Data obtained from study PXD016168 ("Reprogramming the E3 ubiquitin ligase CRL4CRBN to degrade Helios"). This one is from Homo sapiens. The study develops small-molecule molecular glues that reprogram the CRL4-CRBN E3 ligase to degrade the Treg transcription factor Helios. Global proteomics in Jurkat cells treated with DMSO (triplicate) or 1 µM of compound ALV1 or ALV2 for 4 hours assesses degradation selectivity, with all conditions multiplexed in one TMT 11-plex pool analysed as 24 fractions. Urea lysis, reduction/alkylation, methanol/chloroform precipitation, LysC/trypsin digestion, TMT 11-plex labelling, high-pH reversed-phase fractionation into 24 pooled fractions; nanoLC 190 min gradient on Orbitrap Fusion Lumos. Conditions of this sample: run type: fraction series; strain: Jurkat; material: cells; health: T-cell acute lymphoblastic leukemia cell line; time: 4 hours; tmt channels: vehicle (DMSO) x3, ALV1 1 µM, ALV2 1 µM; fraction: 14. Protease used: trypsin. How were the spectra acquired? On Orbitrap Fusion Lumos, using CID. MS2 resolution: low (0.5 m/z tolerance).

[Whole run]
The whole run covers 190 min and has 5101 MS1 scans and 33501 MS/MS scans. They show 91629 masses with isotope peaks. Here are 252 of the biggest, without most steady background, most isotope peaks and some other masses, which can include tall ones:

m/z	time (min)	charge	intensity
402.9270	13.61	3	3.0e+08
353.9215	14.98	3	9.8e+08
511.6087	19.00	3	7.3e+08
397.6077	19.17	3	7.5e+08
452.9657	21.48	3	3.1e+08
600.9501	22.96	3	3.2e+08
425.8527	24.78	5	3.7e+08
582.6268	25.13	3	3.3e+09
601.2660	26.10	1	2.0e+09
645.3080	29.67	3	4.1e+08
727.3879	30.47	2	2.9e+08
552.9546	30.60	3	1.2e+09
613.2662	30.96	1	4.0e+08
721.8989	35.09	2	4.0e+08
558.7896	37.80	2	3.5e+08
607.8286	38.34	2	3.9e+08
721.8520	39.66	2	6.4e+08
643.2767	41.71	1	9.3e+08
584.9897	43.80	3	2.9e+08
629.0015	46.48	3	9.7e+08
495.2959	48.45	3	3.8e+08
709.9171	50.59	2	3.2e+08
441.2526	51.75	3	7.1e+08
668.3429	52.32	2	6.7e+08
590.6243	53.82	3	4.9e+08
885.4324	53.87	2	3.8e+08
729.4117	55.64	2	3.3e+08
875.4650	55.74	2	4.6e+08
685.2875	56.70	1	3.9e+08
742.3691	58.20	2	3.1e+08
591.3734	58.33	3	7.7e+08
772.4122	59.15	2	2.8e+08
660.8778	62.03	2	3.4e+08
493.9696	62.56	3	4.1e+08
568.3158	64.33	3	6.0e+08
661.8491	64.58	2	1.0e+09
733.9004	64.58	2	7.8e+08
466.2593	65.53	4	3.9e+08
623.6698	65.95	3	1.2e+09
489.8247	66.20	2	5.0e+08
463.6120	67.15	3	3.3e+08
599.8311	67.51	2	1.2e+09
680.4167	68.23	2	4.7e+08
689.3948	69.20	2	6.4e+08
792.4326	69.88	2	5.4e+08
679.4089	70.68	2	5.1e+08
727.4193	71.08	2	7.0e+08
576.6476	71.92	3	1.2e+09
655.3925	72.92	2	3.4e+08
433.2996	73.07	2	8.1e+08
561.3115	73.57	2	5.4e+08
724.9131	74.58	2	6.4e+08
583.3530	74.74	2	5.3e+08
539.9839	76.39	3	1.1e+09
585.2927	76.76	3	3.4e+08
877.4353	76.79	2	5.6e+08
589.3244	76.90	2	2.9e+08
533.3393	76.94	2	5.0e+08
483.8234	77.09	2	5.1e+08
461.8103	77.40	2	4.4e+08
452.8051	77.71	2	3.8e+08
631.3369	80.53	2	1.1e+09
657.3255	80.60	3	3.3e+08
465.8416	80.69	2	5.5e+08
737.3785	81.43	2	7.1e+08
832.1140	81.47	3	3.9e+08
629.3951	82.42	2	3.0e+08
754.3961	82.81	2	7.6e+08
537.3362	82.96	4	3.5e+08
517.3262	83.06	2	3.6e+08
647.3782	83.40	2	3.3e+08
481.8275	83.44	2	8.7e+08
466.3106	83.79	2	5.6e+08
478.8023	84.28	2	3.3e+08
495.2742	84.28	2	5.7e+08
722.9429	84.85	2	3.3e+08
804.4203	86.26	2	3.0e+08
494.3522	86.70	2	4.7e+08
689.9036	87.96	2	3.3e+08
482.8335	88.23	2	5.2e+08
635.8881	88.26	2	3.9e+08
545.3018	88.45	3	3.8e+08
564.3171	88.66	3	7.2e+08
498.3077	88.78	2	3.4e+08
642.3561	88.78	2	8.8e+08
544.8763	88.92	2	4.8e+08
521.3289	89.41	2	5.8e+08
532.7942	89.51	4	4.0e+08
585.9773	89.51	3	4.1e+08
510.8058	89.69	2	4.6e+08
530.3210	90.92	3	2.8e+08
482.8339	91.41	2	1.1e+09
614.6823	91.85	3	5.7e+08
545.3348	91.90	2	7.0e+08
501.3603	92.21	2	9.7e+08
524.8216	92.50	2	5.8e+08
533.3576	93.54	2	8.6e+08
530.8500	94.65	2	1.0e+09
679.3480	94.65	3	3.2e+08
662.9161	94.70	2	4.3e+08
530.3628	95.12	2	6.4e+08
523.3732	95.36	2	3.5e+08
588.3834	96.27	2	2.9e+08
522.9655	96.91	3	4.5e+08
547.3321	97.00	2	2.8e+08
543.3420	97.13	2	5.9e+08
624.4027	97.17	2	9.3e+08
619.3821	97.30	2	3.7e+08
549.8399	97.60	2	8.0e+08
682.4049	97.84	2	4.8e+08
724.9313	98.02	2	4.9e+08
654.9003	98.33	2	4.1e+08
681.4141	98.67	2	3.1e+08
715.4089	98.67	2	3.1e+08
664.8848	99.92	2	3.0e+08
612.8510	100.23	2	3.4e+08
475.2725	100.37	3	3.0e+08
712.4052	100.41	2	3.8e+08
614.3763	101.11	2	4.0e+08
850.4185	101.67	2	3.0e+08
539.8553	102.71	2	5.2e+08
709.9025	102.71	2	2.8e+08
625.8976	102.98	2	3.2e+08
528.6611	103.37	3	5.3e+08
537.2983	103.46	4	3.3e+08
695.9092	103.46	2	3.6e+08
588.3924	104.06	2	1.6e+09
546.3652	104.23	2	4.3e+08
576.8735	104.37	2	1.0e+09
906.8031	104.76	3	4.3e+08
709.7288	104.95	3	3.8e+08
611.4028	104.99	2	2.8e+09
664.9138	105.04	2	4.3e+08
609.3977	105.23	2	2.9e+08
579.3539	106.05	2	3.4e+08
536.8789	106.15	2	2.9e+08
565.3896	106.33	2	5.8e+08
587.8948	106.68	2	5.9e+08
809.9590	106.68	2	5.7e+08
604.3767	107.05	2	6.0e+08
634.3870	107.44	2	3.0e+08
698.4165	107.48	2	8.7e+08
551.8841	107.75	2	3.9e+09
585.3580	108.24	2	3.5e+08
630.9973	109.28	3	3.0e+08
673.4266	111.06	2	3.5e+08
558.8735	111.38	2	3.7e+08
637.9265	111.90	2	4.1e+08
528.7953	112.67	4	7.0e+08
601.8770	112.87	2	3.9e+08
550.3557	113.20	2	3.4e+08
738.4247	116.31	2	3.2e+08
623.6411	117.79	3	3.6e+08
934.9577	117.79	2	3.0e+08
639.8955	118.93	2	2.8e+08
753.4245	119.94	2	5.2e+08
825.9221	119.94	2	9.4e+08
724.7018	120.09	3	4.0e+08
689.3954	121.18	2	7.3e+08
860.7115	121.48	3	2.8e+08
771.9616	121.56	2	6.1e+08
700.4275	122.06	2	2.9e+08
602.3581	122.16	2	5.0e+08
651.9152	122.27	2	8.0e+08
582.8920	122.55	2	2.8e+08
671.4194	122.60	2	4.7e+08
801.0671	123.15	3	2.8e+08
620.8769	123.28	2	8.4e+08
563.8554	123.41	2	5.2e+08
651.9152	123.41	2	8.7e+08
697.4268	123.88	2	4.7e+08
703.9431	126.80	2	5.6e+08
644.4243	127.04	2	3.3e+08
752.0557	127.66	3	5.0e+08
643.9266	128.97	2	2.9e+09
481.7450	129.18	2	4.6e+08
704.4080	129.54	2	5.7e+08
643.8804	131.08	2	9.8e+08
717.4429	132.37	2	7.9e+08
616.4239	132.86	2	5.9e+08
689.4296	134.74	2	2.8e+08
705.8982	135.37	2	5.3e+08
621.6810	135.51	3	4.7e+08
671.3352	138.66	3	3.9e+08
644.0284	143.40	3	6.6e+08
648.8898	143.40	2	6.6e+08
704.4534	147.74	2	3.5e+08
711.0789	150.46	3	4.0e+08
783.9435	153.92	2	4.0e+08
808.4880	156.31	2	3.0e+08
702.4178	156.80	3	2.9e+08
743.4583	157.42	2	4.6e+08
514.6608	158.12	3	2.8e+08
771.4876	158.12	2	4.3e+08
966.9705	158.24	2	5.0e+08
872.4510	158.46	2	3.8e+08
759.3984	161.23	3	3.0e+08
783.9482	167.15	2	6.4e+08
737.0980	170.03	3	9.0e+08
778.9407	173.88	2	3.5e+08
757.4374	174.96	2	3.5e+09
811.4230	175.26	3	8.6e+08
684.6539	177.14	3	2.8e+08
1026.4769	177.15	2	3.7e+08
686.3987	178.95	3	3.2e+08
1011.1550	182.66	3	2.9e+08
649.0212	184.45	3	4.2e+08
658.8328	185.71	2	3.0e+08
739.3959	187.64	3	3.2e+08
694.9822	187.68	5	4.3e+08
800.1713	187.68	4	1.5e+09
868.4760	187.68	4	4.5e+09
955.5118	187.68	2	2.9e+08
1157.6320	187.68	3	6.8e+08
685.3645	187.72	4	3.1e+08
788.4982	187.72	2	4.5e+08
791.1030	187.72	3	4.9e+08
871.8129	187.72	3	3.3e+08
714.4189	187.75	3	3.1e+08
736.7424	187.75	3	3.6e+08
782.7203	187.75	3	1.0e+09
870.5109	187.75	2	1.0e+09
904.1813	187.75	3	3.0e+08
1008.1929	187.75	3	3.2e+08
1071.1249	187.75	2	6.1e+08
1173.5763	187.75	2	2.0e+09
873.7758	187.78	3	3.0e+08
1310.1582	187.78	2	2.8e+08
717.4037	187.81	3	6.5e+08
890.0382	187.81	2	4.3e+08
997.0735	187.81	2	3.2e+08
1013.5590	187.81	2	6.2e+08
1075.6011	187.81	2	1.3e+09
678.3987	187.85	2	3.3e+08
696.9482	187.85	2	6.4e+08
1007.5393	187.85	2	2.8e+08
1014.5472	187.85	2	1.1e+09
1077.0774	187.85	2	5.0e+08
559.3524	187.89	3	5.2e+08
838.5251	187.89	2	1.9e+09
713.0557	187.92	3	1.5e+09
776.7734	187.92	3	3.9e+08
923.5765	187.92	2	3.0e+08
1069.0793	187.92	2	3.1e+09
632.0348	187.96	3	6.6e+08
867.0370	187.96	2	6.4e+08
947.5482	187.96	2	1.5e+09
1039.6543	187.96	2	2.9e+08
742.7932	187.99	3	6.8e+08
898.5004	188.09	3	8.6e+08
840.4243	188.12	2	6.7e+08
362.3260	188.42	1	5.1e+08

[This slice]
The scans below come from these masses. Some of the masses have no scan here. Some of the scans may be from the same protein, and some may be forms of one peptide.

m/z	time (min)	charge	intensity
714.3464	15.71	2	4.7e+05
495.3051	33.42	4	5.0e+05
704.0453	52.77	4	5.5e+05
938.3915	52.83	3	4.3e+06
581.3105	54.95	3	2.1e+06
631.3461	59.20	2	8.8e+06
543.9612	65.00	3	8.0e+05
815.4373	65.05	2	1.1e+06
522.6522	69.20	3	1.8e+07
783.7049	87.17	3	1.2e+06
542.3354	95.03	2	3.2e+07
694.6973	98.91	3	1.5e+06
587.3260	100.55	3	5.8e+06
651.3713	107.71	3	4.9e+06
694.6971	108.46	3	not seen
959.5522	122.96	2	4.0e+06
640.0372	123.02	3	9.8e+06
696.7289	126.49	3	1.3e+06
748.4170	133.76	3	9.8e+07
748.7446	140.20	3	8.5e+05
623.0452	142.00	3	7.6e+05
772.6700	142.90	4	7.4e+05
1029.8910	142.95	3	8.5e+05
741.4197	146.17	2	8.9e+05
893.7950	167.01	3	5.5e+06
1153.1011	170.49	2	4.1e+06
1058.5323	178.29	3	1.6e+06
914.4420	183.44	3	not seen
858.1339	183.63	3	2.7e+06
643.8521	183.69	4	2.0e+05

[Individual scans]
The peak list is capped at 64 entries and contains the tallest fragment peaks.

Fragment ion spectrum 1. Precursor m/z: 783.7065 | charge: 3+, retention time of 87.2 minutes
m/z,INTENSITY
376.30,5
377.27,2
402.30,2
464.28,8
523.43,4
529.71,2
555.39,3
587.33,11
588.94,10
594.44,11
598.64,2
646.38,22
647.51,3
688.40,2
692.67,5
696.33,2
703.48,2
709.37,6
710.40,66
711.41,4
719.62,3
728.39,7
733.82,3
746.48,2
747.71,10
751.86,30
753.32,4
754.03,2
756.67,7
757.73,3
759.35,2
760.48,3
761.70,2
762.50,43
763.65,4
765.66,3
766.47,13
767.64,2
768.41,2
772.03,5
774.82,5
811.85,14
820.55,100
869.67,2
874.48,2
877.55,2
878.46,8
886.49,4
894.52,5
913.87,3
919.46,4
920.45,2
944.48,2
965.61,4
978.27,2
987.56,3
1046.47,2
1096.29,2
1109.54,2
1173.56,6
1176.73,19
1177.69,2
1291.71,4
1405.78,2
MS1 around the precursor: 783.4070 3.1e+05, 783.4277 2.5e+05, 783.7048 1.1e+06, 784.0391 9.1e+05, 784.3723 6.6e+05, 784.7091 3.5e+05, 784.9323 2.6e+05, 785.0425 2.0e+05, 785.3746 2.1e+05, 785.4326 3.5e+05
Assignments: y1 376.30; y2 523.43; y3 594.44; y4 709.37; y5 766.47; y6 894.52; y7 965.61; y9 1176.73; y9²⁺ 588.94; y10 1291.71; y10²⁺ 646.38; y11 1405.78; y11²⁺ 703.48; y12²⁺ 772.03; y13²⁺ 820.55; b3 710.40; b5 944.48; b7 1173.56; b7²⁺ 587.33; b10²⁺ 728.39; b14²⁺ 913.87; b3+i 711.41; y5+i 767.64; y9+i 1177.69
Candidate sequences: {"(+229.16)-M(+15.99)W(+31.99)DPHNDPNAQGDAFK(+229.16)": "85%"}

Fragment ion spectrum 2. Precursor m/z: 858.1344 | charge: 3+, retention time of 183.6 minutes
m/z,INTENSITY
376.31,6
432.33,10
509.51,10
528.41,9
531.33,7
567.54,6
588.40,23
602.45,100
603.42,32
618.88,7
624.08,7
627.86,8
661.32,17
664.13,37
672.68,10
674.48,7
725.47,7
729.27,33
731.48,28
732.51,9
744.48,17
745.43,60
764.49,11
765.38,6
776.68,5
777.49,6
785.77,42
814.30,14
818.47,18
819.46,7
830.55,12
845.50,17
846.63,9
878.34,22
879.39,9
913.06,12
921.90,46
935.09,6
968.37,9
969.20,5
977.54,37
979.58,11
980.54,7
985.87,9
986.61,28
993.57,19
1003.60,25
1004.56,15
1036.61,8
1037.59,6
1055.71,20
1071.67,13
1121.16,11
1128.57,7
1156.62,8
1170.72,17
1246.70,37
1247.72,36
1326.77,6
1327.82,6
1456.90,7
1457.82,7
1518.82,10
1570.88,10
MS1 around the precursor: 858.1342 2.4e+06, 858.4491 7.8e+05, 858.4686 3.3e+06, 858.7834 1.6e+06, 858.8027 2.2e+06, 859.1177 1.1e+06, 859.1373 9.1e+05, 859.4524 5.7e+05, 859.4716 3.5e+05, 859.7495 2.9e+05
Assignments: y1 376.31; y3 602.45; y4 731.48; y5 818.47; y7 1003.60; y10 1326.77; y10²⁺ 664.13; b4 764.49; b6 979.58; b7 1036.61; b9 1246.70; b9²⁺ 624.08; b10²⁺ 672.68; b11 1456.90; b11²⁺ 729.27; b12²⁺ 785.77; b13²⁺ 814.30; b15²⁺ 921.90; b16²⁺ 985.87; b12-H2O²⁺ 776.68; b14²⁺ or b5 878.34; y3+i 603.42; y4+i 732.51; b4+i 765.38; y5+i 819.46; b6+i 980.54; y7+i 1004.56; b7+i 1037.59; b9+i 1247.72; y10+i 1327.82; b11+i 1457.82
Candidate sequences: {"(+229.16)-FC(+57.02)QVNTGPLPLLGQSEPEK(+229.16)": "99%"}

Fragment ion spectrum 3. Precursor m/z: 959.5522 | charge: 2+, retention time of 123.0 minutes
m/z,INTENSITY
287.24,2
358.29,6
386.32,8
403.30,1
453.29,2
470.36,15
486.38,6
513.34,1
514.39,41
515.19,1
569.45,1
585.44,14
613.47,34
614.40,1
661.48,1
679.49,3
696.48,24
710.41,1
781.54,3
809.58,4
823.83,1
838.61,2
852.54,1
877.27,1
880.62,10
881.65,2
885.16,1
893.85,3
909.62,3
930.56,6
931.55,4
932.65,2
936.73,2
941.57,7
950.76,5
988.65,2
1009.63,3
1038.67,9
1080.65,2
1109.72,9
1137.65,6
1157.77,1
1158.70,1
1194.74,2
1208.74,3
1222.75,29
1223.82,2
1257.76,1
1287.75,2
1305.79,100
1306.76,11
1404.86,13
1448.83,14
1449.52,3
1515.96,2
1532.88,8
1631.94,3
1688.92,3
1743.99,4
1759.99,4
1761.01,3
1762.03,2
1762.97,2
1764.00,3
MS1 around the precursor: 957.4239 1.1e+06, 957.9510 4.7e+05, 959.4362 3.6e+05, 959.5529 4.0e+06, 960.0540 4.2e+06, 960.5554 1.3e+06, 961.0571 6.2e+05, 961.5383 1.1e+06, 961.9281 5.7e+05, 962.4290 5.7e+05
Assignments: y4 470.36; y6 696.48; y7 809.58; y8 880.62; y9 1009.63; y11 1137.65; y12 1208.74; y13 1305.79; y14 1404.86; y15 1532.88; y16 1631.94; b1 287.24; b2 386.32; b3 514.39; b4 613.47; b6 781.54; b7 838.61; b8 909.62; b9 1038.67; b10 1109.72; b11 1222.75; b13 1448.83; b16 1743.99; y4-NH3 453.29; y6-NH3 679.49; y13-H2O 1287.75; y15-NH3 1515.96; a2 358.29; a3 486.38; a4 585.44; precursor-H2O²⁺ 950.76; b3+i 515.19; b4+i 614.40; b11+i 1223.82; y13+i 1306.76
Candidate sequences: {"(+229.16)-GVQVPAGAEAIPEPVVR": "99%"}

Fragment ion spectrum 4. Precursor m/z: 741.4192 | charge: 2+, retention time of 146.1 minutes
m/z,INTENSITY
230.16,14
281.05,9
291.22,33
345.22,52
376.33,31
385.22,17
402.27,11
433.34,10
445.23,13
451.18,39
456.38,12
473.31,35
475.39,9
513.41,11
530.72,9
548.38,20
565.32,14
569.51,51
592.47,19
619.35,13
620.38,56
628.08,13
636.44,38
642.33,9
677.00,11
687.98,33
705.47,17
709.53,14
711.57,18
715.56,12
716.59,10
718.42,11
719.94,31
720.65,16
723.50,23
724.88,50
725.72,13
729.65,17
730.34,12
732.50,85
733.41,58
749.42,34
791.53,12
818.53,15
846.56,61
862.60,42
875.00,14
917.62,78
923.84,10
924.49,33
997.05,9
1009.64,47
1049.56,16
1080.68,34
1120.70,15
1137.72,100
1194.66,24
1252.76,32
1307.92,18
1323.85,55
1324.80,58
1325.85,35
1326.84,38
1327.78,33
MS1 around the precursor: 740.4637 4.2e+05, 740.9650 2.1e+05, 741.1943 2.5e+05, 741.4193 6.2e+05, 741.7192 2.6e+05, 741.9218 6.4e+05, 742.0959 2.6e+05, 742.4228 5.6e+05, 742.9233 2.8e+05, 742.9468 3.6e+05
Assignments: y4 402.27; y5 565.32; y6 636.44; y7 749.42; y8 862.60; y9 1009.64; y10 1137.72; y10²⁺ 569.51; b2 473.31; b3 620.38; b5 846.56; b6 917.62; b7 1080.68; b9 1194.66; b10 1307.92; y4-NH3 385.22; y5-NH3 548.38; y6-NH3 619.35; b2-NH3 456.38; b4-H2O 715.56; a2 445.23; a3 592.47; a4 705.47; a5 818.53; b1 or y3 345.22; b8-NH3 or y10-NH3 1120.70; precursor-H2O²⁺ 732.50
Candidate sequences: {"(+229.16)-DQFIIAYGGLR": "99%"}

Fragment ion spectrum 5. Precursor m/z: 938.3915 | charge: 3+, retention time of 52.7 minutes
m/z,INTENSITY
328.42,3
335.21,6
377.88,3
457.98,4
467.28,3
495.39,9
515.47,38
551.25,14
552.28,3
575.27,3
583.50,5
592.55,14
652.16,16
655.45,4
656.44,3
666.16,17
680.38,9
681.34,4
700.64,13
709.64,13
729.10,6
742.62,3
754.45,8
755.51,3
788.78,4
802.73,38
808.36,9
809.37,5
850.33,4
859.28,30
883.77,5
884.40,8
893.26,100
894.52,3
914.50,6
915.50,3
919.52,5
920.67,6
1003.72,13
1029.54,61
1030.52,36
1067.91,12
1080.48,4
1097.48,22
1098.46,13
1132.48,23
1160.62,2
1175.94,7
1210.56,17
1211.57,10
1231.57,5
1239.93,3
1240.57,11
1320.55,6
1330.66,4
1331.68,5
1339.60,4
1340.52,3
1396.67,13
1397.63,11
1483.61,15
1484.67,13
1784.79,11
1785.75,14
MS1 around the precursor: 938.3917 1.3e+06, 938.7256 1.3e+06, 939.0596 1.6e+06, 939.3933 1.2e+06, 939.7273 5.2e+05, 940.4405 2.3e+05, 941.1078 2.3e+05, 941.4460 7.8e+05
Assignments: y2 335.21; y4 551.25; y5 680.38; y6 808.36; y8 1097.48; y9 1210.56; y10 1339.60; y11 1396.67; y12 1483.61; y12²⁺ 742.62; y15 1784.79; y15²⁺ 893.26; b3 495.39; b4 655.45; b4²⁺ 328.42; b5 754.45; b5²⁺ 377.88; b6 914.50; b6²⁺ 457.98; b7 1029.54; b7²⁺ 515.47; b9²⁺ 592.55; b10 1330.66; b10²⁺ 666.16; b11²⁺ 709.64; b13²⁺ 802.73; b14²⁺ 859.28; b16²⁺ 1003.72; b17²⁺ 1067.91; y7-H2O 919.52; b11-H2O²⁺ 700.64; b12-H2O²⁺ 729.10; a3 467.28; y4+i 552.28; y5+i 681.34; b5+i 755.51; y6+i 809.37; b6+i 915.50; y8+i 1098.46; y9+i 1211.57; y10+i 1340.52; y11+i 1397.63; y12+i 1484.67; y15+i 1785.75
Candidate sequences: {"(+229.16)-GAHC(+57.02)VC(+57.02)DPGFSGELC(+57.02)EQESEC(+57.02)R": "99%"}

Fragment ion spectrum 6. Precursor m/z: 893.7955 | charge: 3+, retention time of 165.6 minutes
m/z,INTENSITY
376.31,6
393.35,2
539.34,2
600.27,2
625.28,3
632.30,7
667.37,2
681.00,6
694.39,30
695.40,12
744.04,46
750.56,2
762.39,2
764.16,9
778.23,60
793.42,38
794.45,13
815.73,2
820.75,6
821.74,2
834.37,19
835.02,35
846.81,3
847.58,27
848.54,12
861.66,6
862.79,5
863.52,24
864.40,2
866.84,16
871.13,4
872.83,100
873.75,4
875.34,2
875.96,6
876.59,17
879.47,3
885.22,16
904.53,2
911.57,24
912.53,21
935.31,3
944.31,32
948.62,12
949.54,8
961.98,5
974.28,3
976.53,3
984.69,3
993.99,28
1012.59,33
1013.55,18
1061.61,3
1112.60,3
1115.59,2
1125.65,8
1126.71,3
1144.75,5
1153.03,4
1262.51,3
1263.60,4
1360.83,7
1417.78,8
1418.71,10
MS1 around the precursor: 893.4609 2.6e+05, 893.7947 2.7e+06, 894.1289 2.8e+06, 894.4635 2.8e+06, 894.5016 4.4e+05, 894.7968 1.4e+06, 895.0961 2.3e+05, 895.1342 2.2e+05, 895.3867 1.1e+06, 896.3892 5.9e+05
Assignments: y1 376.31; y2 539.34; y3 667.37; y5 911.57; y6 1012.59; y7 1125.65; y14²⁺ 944.31; y15²⁺ 993.99; b1 393.35; b3 694.39; b4 793.42; b10 1417.78; b11²⁺ 778.23; b12²⁺ 834.37; b13²⁺ 885.22; b3+i 695.40; b4+i 794.45; y6+i 1013.55; y7+i 1126.71
Candidate sequences: {"(+229.16)-YWDVPPPGFEHITPM(+15.99)QYK(+229.16)": "99%"}

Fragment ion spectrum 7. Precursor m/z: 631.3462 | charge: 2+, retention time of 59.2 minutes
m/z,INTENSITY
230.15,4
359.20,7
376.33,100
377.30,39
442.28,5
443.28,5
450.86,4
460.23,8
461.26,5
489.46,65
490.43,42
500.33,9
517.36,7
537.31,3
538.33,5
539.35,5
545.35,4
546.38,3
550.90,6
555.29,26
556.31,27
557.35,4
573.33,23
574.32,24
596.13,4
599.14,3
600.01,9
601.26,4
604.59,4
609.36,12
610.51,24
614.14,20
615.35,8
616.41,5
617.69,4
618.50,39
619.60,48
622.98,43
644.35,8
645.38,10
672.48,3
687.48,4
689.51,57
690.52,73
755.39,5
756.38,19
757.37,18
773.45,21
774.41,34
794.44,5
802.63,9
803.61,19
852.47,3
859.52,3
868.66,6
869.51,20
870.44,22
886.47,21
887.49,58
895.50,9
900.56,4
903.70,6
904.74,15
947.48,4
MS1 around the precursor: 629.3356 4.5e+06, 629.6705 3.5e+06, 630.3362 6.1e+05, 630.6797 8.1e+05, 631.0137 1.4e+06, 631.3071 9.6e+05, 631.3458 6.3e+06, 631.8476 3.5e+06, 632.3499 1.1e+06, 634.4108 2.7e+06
Assignments: y1 376.33; y2 489.46; y3 618.50; y4 689.51; y5 802.63; y6 903.70; b2 230.15; b3 359.20; b4 460.23; b5 573.33; b6 644.35; b7 773.45; b8 886.47; y4-NH3 672.48; b4-H2O 442.28; b5-H2O 555.29; b5-NH3 556.31; b7-H2O 755.39; b7-NH3 756.38; b8-NH3 869.51; a5 545.35; b5-NH3+i 557.35
Candidate sequences: {"DNETLAELK(+229.16)": "99%"}

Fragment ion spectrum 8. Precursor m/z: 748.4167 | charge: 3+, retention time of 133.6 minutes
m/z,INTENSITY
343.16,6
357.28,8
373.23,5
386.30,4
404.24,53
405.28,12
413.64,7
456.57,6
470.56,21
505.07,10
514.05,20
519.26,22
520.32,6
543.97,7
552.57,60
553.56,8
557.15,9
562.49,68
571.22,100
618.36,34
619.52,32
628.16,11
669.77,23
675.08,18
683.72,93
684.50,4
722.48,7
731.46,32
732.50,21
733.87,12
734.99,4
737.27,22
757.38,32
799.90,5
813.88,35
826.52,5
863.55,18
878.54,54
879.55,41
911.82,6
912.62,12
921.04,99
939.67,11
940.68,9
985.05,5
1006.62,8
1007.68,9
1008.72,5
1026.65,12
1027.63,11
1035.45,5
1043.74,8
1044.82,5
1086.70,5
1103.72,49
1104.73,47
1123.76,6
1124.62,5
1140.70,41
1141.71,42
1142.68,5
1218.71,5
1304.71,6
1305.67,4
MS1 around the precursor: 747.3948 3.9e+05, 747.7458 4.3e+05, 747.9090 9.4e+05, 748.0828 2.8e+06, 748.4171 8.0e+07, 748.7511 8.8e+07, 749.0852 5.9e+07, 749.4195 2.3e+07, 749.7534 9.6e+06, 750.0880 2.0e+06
Assignments: y4 404.24; y5 519.26; y6 618.36; y7 731.46; y8 878.54; y9 1006.62; y10 1103.72; y10²⁺ 552.57; y12 1304.71; b4²⁺ 357.28; b5 826.52; b6 939.67; b6²⁺ 470.56; b7 1026.65; b7²⁺ 514.05; b8 1140.70; b8²⁺ 571.22; b10²⁺ 683.72; b11²⁺ 757.38; b12²⁺ 813.88; b8-NH3 1123.76; y4+i 405.28; y5+i 520.32; y12+i 1305.67
Candidate sequences: {"(+229.16)-RPTELLSNPQFIVDGATR": "99%"}

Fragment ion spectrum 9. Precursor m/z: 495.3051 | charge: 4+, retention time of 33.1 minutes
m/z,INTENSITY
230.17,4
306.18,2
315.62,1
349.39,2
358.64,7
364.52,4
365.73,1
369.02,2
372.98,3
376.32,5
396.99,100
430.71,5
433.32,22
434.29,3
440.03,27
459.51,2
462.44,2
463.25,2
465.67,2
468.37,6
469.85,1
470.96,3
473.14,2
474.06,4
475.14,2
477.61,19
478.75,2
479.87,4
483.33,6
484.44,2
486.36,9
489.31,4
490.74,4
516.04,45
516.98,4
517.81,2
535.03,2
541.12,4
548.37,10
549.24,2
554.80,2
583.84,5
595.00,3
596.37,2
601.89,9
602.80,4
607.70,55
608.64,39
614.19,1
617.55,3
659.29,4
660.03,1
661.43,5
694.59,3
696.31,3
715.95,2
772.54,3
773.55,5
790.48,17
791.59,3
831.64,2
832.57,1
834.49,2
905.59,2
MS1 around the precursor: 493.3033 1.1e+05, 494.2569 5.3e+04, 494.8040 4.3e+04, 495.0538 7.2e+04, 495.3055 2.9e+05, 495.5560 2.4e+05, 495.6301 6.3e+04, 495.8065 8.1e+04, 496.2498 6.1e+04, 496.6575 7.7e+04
Assignments: y1 376.32; y2 433.32; y3 548.37; y4 661.43; y5 790.48; b4²⁺ 595.00; b4³⁺ 396.99; b5³⁺ 440.03; b6³⁺ 477.61; b7³⁺ 516.04; y2+i 434.29; y3+i 549.24; y5+i 791.59
Candidate sequences: {"(+229.16)-K(+229.16)K(+229.16)EDELDGK(+229.16)": "99%"}

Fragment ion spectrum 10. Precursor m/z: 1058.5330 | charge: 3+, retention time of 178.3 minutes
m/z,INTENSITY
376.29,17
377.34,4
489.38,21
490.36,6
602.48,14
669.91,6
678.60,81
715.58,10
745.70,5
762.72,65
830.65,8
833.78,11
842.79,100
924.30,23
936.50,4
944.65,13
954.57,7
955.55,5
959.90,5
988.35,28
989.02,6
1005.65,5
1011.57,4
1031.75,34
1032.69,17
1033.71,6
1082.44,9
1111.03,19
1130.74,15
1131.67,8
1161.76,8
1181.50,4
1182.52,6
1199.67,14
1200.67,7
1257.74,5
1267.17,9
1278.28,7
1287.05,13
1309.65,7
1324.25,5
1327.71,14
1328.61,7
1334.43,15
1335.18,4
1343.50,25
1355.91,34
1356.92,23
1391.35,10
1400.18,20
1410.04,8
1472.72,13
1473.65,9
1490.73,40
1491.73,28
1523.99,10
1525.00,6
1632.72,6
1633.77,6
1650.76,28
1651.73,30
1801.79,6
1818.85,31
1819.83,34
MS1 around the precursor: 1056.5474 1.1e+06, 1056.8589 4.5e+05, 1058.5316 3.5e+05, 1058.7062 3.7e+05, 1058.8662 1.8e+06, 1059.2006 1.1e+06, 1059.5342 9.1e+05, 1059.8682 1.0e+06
Assignments: y1 376.29; y2 489.38; y3 602.48; y4 715.58; y5 830.65; y6 944.65; y7 1031.75; y8 1130.74; y10 1355.91; y10²⁺ 678.60; y12 1523.99; y12²⁺ 762.72; y13²⁺ 842.79; y14²⁺ 924.30; y15²⁺ 959.90; y16²⁺ 988.35; y18²⁺ 1082.44; y19²⁺ 1111.03; b10 954.57; b11 1011.57; b13 1199.67; b15 1327.71; b16 1490.73; b17 1650.76; b19 1818.85; b27²⁺ 1343.50; y22-H2O²⁺ 1257.74; b10-H2O 936.50; b13-H2O 1181.50; b13-NH3 1182.52; b15-H2O 1309.65; b16-H2O 1472.72; b17-H2O 1632.72; b19-NH3 1801.79; b27-H2O²⁺ 1334.43; b26²⁺ or y23-NH3²⁺ 1287.05; y1+i 377.34; y2+i 490.36; b10+i 955.55; y7+i 1032.69; y8+i 1131.67; b13+i 1200.67; b15+i 1328.61; y10+i 1356.92; b16-H2O+i 1473.65; b16+i 1491.73; y12+i 1525.00; b17+i 1651.73; b19+i 1819.83
Candidate sequences: {"LLEGDGGPNTGGMGAYC(+57.02)PAPQVSNDLLLK(+229.16)": "99%"}

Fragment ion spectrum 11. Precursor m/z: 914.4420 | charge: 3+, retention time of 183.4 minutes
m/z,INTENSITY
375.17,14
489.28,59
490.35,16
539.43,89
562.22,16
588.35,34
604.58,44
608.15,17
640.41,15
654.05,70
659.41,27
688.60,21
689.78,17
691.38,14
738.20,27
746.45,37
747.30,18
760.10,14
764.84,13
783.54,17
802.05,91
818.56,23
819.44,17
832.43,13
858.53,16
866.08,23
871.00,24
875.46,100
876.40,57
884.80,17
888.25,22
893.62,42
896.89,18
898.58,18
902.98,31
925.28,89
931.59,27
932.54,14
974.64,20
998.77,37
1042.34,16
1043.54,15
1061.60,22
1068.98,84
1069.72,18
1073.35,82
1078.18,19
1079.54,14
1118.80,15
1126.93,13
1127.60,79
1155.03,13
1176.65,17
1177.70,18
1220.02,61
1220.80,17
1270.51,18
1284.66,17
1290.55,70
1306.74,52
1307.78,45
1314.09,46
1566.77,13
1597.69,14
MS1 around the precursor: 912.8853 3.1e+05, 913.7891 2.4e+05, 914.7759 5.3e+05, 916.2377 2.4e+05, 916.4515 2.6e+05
Assignments: y3 375.17; y4 489.28; y5 588.35; y6 659.41; y7 746.45; y8 875.46; y9 974.64; y10 1061.60; y11 1176.65; b7 818.56; b8 931.59; b11 1306.74; b11²⁺ 654.05; b13²⁺ 783.54; b15²⁺ 884.80; b17²⁺ 998.77; b18²⁺ 1042.34; b22²⁺ 1220.02; y8-NH3 858.53; b16-H2O²⁺ 925.28; y4+i 490.35; y7+i 747.30; y8+i 876.40; b8+i 932.54; b11+i 1307.78
Candidate sequences: {"(+229.16)-AGAANGFLM(+15.99)EVC(+57.02)VDSVESAVNAER": "99%"}

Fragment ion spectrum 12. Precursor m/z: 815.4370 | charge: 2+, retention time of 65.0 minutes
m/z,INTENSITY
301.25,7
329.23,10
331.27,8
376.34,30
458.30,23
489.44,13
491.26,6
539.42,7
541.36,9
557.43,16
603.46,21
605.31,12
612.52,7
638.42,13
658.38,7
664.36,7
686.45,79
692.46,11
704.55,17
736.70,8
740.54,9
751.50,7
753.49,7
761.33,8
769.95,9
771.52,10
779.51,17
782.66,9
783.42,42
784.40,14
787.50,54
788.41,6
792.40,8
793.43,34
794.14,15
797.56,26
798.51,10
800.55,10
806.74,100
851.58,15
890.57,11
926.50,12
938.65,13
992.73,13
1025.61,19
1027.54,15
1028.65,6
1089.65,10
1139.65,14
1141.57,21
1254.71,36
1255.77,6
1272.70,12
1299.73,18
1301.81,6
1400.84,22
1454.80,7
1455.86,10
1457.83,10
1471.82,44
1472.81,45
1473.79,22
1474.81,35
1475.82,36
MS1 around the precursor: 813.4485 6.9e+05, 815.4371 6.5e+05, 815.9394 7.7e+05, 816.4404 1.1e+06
Assignments: y1 376.34; y2 489.44; y3 603.46; y4 704.55; y5 851.58; y6 938.65; y7 1025.61; y8 1139.65; y9 1299.73; b1 331.27; b2 491.26; b3 605.31; b4 692.46; b5 779.51; b6 926.50; b7 1027.54; b8 1141.57; b9 1254.71; y4-H2O 686.45; b5-H2O 761.33; a4 664.36; a5 751.50; precursor-H2O²⁺ 806.74; b7+i 1028.65; b9+i 1255.77
Candidate sequences: {"(+229.16)-TC(+57.02)NSSFTNLK(+229.16)": "99%"}

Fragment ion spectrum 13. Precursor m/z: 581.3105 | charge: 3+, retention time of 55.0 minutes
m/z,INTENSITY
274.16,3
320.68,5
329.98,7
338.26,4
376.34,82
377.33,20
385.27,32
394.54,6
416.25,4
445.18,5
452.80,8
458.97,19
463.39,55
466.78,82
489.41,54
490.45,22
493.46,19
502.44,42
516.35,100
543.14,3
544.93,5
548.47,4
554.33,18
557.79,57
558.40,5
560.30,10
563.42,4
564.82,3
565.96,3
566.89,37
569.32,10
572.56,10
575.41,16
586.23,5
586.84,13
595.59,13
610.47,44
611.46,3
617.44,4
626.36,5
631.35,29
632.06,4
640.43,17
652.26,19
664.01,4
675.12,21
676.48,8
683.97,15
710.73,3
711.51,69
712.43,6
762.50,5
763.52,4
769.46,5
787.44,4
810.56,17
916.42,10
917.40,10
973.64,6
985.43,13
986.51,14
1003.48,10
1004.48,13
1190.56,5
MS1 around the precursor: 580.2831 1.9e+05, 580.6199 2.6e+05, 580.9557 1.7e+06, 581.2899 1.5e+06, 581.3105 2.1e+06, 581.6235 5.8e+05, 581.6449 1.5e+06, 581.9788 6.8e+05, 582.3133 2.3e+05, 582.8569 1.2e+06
Assignments: y1 376.34; y2 463.39; y3 610.47; y4 711.51; y5 810.56; y6 973.64; y9²⁺ 664.01; b2 416.25; b5 769.46; b5²⁺ 385.27; b6²⁺ 466.78; b7²⁺ 516.35; b8²⁺ 566.89; b10²⁺ 683.97; b8-H2O²⁺ 557.79; b9-H2O²⁺ 631.35; b10-H2O²⁺ 675.12; b4 or b9²⁺ 640.43; precursor-H2O³⁺ 575.41; y1+i 377.33; y4+i 712.43
Candidate sequences: {"(+229.16)-GESHEYVTFSK(+229.16)": "99%"}

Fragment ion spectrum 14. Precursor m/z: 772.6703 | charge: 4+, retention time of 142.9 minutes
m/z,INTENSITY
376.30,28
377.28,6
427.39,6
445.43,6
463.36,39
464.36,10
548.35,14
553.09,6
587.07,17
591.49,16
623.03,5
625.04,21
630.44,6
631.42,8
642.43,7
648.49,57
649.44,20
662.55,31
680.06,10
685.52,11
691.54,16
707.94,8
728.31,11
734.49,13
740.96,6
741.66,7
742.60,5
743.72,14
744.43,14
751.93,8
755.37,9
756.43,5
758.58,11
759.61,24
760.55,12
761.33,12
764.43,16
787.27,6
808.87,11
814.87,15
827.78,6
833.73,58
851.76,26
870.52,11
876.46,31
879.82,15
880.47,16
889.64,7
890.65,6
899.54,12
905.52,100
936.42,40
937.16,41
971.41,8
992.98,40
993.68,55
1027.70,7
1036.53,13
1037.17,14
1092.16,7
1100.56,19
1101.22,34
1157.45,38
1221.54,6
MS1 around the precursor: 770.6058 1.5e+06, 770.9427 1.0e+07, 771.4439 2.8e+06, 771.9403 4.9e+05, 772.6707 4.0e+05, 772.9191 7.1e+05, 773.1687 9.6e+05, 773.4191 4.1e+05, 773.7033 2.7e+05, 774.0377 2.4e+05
Assignments: y1 376.30; y2 463.36; y3 591.49; y4 648.49; y6 889.64; y8²⁺ 553.09; b11²⁺ 743.72; b12²⁺ 787.27; b14²⁺ 879.82; b15²⁺ 936.42; b16²⁺ 992.98; b17²⁺ 1036.53; b18²⁺ 1100.56; y4-H2O 630.44; y4-NH3 631.42; b2-H2O 427.39; b14-H2O²⁺ 870.52; y12²⁺ or y5-H2O 758.58; y1+i 377.28; y2+i 464.36; y4+i 649.44
Candidate sequences: {"(+229.16)-SQGLSQLYHNQSQGLLSQLQGQSK(+229.16)": "99%"}

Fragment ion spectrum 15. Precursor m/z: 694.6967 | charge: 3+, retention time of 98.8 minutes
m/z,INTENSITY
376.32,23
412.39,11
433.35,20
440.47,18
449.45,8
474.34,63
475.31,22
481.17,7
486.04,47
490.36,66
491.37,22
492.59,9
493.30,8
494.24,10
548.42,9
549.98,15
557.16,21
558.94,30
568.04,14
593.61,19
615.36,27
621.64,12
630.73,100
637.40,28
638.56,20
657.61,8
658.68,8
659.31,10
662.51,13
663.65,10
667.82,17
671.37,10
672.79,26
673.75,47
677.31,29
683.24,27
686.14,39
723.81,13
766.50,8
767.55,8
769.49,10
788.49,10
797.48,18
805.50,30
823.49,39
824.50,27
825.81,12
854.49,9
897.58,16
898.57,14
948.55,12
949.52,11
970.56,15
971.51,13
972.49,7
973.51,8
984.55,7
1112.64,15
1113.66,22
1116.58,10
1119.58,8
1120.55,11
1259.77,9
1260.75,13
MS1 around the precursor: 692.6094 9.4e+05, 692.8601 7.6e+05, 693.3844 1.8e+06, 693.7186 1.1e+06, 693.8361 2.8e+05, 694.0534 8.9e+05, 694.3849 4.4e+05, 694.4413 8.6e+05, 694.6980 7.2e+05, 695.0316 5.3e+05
Assignments: y1 376.32; y2 433.35; y3 490.36; y4 637.40; y5 766.50; y6 823.49; y6²⁺ 412.39; y7 970.56; y7²⁺ 486.04; y8²⁺ 549.98; y9²⁺ 593.61; y10²⁺ 657.61; b2 474.34; b5 769.49; b6 897.58; b7 984.55; b8 1112.64; b8²⁺ 557.16; b9 1259.77; b9²⁺ 630.73; b2+i 475.31; y3+i 491.37
Candidate sequences: {"(+229.16)-IMPPTQSQFGEM(+15.99)GGK(+229.16)": "99%"}

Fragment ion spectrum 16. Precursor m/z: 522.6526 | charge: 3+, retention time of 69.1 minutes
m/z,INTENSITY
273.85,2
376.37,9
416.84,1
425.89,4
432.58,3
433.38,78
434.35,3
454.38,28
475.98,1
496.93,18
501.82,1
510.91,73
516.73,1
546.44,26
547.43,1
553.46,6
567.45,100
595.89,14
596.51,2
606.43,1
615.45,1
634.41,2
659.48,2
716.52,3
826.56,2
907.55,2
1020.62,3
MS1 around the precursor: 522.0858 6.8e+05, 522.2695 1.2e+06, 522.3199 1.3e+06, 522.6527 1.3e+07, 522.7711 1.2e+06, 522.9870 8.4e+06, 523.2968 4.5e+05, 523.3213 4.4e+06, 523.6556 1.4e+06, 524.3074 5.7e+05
Assignments: y1 376.37; y2 433.38; y3 546.44; y4 659.48; y5 716.52; b4 634.41; b6²⁺ 425.89; b7 907.55; b7²⁺ 454.38; b8 1020.62; b8²⁺ 510.91; b9²⁺ 567.45; b10²⁺ 595.89; y2+i 434.35; y3+i 547.43
Candidate sequences: {"(+229.16)-PHAVSEGLLGK(+229.16)": "99%"}

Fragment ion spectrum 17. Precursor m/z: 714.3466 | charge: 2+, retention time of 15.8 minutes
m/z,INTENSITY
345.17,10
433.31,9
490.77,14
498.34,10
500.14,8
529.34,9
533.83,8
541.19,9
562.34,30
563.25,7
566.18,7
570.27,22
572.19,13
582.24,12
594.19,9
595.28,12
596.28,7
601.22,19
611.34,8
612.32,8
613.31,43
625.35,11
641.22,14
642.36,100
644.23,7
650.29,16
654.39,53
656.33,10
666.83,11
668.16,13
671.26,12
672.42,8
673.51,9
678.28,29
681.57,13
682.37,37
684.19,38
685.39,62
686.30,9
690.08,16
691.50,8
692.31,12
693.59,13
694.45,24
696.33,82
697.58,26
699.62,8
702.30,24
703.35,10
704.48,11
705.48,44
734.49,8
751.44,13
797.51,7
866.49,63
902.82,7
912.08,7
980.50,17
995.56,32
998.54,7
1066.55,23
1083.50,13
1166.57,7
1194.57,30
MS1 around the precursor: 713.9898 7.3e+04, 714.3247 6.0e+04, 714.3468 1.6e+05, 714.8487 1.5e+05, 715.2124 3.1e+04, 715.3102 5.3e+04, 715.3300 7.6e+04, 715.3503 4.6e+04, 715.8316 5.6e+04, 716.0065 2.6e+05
Assignments: -
Candidate sequences: not identified

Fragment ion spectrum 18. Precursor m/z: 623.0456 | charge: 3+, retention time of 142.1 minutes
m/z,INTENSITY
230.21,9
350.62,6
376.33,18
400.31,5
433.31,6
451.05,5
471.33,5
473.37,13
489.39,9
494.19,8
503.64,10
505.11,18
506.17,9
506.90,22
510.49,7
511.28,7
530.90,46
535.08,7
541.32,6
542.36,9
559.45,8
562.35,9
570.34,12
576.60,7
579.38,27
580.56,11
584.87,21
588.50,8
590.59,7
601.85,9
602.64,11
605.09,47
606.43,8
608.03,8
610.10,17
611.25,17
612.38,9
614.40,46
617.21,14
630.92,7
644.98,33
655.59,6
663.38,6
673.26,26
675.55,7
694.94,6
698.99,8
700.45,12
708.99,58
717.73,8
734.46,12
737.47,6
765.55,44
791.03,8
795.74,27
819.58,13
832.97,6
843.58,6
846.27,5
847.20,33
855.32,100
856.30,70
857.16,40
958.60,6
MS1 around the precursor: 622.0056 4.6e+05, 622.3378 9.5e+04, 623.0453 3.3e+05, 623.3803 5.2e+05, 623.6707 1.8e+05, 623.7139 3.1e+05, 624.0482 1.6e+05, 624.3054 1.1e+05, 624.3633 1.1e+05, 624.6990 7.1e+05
Assignments: y5 579.38; y7 855.32; y9²⁺ 663.38; y10²⁺ 698.99; y11²⁺ 734.46; y12²⁺ 791.03; b2 400.31; b3 471.33; b4 542.36; b5 655.59; b6²⁺ 506.90; b8²⁺ 644.98; b9²⁺ 673.26; b10²⁺ 708.99; b11²⁺ 765.55; b12²⁺ 847.20; y3-H2O 433.31; y5-NH3 562.35; precursor-H2O³⁺ 617.21; y7+i 856.30
Candidate sequences: {"(+229.16)-GLAAIK(+229.16)FEGAIYR": "99%"}

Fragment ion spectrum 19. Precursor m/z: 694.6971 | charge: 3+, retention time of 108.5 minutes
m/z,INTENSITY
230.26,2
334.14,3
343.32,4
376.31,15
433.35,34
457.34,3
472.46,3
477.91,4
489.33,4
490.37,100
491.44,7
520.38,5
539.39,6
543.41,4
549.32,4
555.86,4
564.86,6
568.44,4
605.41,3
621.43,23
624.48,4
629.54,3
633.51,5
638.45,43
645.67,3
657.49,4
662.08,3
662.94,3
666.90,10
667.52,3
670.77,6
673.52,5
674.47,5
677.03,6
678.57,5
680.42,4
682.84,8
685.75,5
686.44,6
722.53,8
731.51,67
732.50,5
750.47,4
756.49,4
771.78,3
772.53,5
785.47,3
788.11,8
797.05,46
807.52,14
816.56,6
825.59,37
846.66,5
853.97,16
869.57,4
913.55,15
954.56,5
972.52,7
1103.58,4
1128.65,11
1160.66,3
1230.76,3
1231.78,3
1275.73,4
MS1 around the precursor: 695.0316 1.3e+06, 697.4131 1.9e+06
Assignments: y1 376.31; y2 433.35; y4 621.43; y5 750.47; y6 807.52; y7 954.56; y7²⁺ 477.91; b1 343.32; b5 785.47; b6 913.55; b8 1128.65; b8²⁺ 564.86; b9 1275.73; b9²⁺ 638.45; b10²⁺ 666.90; b11²⁺ 731.51; b13²⁺ 825.59; b14²⁺ 853.97; b8-H2O²⁺ 555.86; y3 or b2 490.37; y13²⁺ or b12²⁺ 797.05
Candidate sequences: {"(+229.16)-IM(+15.99)PPTQSQFGEMGGK(+229.16)": "99%"}

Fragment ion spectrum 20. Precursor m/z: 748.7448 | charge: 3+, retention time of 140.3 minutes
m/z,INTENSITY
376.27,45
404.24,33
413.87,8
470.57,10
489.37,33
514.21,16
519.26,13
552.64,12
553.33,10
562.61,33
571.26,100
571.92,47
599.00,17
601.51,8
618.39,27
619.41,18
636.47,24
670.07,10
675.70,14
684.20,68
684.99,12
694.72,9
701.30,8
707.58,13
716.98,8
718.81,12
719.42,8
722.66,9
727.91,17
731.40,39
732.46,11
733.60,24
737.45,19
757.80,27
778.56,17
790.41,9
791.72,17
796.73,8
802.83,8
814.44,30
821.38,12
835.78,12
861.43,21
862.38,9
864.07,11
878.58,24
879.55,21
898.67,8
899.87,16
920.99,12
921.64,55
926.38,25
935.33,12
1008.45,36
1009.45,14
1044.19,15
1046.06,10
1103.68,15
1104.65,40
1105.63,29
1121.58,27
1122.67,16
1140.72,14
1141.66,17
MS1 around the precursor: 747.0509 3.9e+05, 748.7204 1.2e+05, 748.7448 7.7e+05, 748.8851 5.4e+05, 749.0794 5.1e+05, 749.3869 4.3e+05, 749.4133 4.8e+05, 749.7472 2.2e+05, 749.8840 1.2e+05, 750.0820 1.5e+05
Against scan 8, this peptide measures about 0.98 Da heavier. Shared peaks include that scan's b8, b8²⁺, b10²⁺, y4, y5, y6, y7 and y8.
Assignments: y4 404.24; y5 519.26; y6 618.39; y7 731.40; y8 878.58; y10 1104.65; b5²⁺ 413.87; b6²⁺ 470.57; b8 1140.72; b8²⁺ 571.26; b10²⁺ 684.20; b12²⁺ 814.44; b14²⁺ or y17-H2O²⁺ 920.99; y7+i 732.46; y10+i 1105.63
Candidate sequences: {"(+229.16)-RPTELLSNPQ(+0.98)FIVDGATR": "60%", "(+229.16)-RPTELLSN(+0.98)PQFIVDGATR": "35%"}

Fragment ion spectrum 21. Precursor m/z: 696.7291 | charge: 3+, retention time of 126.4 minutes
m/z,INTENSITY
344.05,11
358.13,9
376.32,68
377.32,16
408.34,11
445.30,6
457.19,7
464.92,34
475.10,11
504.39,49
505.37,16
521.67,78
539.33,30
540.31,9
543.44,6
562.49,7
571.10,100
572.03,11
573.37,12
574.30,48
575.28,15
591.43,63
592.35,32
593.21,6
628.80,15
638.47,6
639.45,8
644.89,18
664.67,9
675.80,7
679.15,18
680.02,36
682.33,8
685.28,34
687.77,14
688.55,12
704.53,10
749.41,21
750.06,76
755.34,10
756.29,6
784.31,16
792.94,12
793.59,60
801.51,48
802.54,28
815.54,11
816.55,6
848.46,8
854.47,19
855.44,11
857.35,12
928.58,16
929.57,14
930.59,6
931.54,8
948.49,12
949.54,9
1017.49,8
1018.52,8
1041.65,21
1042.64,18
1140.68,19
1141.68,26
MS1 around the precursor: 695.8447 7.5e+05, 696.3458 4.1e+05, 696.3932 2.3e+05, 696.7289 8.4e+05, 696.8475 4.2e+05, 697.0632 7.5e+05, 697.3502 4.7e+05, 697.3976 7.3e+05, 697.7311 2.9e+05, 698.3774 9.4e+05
Assignments: y1 376.32; y2 504.39; y3 591.43; y4 704.53; y6 948.49; b2 445.30; b3 573.37; b6 928.58; b6²⁺ 464.92; b7 1041.65; b7²⁺ 521.67; b8 1140.68; b8²⁺ 571.10; b12²⁺ 792.94; b13²⁺ 857.35; y6-NH3 931.54; b11²⁺ or y11-H2O²⁺ 749.41; b5 or y5-H2O 815.54; y1+i 377.32; y2+i 505.37; y3+i 592.35; y6+i 949.54; b7+i 1042.64
Candidate sequences: {"(+229.16)-SQQNQLLVDELSQK(+229.16)": "99%"}

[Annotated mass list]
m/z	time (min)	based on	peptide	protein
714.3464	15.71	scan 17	no label	-
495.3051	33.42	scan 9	(+229.16)-K(+229.16)K(+229.16)EDELDGK(+229.16)	INO80
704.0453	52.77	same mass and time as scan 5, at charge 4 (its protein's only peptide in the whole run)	(+229.16)-GAHC(+57.02)VC(+57.02)DPGFSGELC(+57.02)EQESEC(+57.02)R	SLIT1 (rests on one peptide)
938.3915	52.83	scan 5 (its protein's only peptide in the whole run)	(+229.16)-GAHC(+57.02)VC(+57.02)DPGFSGELC(+57.02)EQESEC(+57.02)R	SLIT1 (rests on one peptide)
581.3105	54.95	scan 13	(+229.16)-GESHEYVTFSK(+229.16)	RLF
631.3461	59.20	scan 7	DNETLAELK(+229.16)	TMOD3
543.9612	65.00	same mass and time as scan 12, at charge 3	(+229.16)-TC(+57.02)NSSFTNLK(+229.16)	RLF
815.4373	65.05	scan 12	(+229.16)-TC(+57.02)NSSFTNLK(+229.16)	RLF
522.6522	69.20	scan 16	(+229.16)-PHAVSEGLLGK(+229.16)	NME7
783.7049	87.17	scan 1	(+229.16)-M(+15.99)W(+31.99)DPHNDPNAQGDAFK(+229.16)	SNRNP70
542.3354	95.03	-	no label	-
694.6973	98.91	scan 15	(+229.16)-IMPPTQSQFGEM(+15.99)GGK(+229.16)	EIF4G2
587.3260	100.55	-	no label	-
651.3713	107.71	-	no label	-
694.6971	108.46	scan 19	(+229.16)-IM(+15.99)PPTQSQFGEMGGK(+229.16)	EIF4G2
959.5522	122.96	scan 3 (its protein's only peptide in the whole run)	(+229.16)-GVQVPAGAEAIPEPVVR	JADE2 (rests on one peptide)
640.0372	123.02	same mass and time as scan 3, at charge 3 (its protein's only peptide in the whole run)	(+229.16)-GVQVPAGAEAIPEPVVR	JADE2 (rests on one peptide)
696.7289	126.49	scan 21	(+229.16)-SQQNQLLVDELSQK(+229.16)	KIF5A
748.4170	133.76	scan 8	(+229.16)-RPTELLSNPQFIVDGATR	CAPN1
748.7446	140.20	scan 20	(+229.16)-RPTELLSNPQ(+0.98)FIVDGATR (site uncertain)	CAPN1
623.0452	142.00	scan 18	(+229.16)-GLAAIK(+229.16)FEGAIYR	GART
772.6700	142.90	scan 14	(+229.16)-SQGLSQLYHNQSQGLLSQLQGQSK(+229.16)	EIF4G2
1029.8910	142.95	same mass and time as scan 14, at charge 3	(+229.16)-SQGLSQLYHNQSQGLLSQLQGQSK(+229.16)	EIF4G2
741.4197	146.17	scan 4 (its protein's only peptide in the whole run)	(+229.16)-DQFIIAYGGLR	SLC9A1 (or a close relative) (rests on one peptide)
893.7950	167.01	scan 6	(+229.16)-YWDVPPPGFEHITPM(+15.99)QYK(+229.16)	U2AF2
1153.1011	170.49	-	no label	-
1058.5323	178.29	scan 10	LLEGDGGPNTGGMGAYC(+57.02)PAPQVSNDLLLK(+229.16)	GART
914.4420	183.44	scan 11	(+229.16)-AGAANGFLM(+15.99)EVC(+57.02)VDSVESAVNAER	CUTC
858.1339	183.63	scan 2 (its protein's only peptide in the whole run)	(+229.16)-FC(+57.02)QVNTGPLPLLGQSEPEK(+229.16)	DGLUCY (rests on one peptide)
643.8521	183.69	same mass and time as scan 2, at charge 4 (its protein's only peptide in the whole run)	(+229.16)-FC(+57.02)QVNTGPLPLLGQSEPEK(+229.16)	DGLUCY (rests on one peptide)

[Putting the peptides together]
- Scans 10 and 18: 2 peptides of Trifunctional purine biosynthetic protein adenosine-3 (GART, P22102). These scans cover residues 221-249 and 406-418 of its 1010 residues.
- Scans 12 and 13: 2 peptides of Zinc finger protein Rlf (RLF, Q13129). These scans cover residues 649-659 and 1316-1325 of its 1914 residues.
- Scans 14, 15 and 19: 2 peptides of Eukaryotic translation initiation factor 4 gamma 2 (EIF4G2, P78344). These scans cover residues 414-428 and 432-455 of its 907 residues.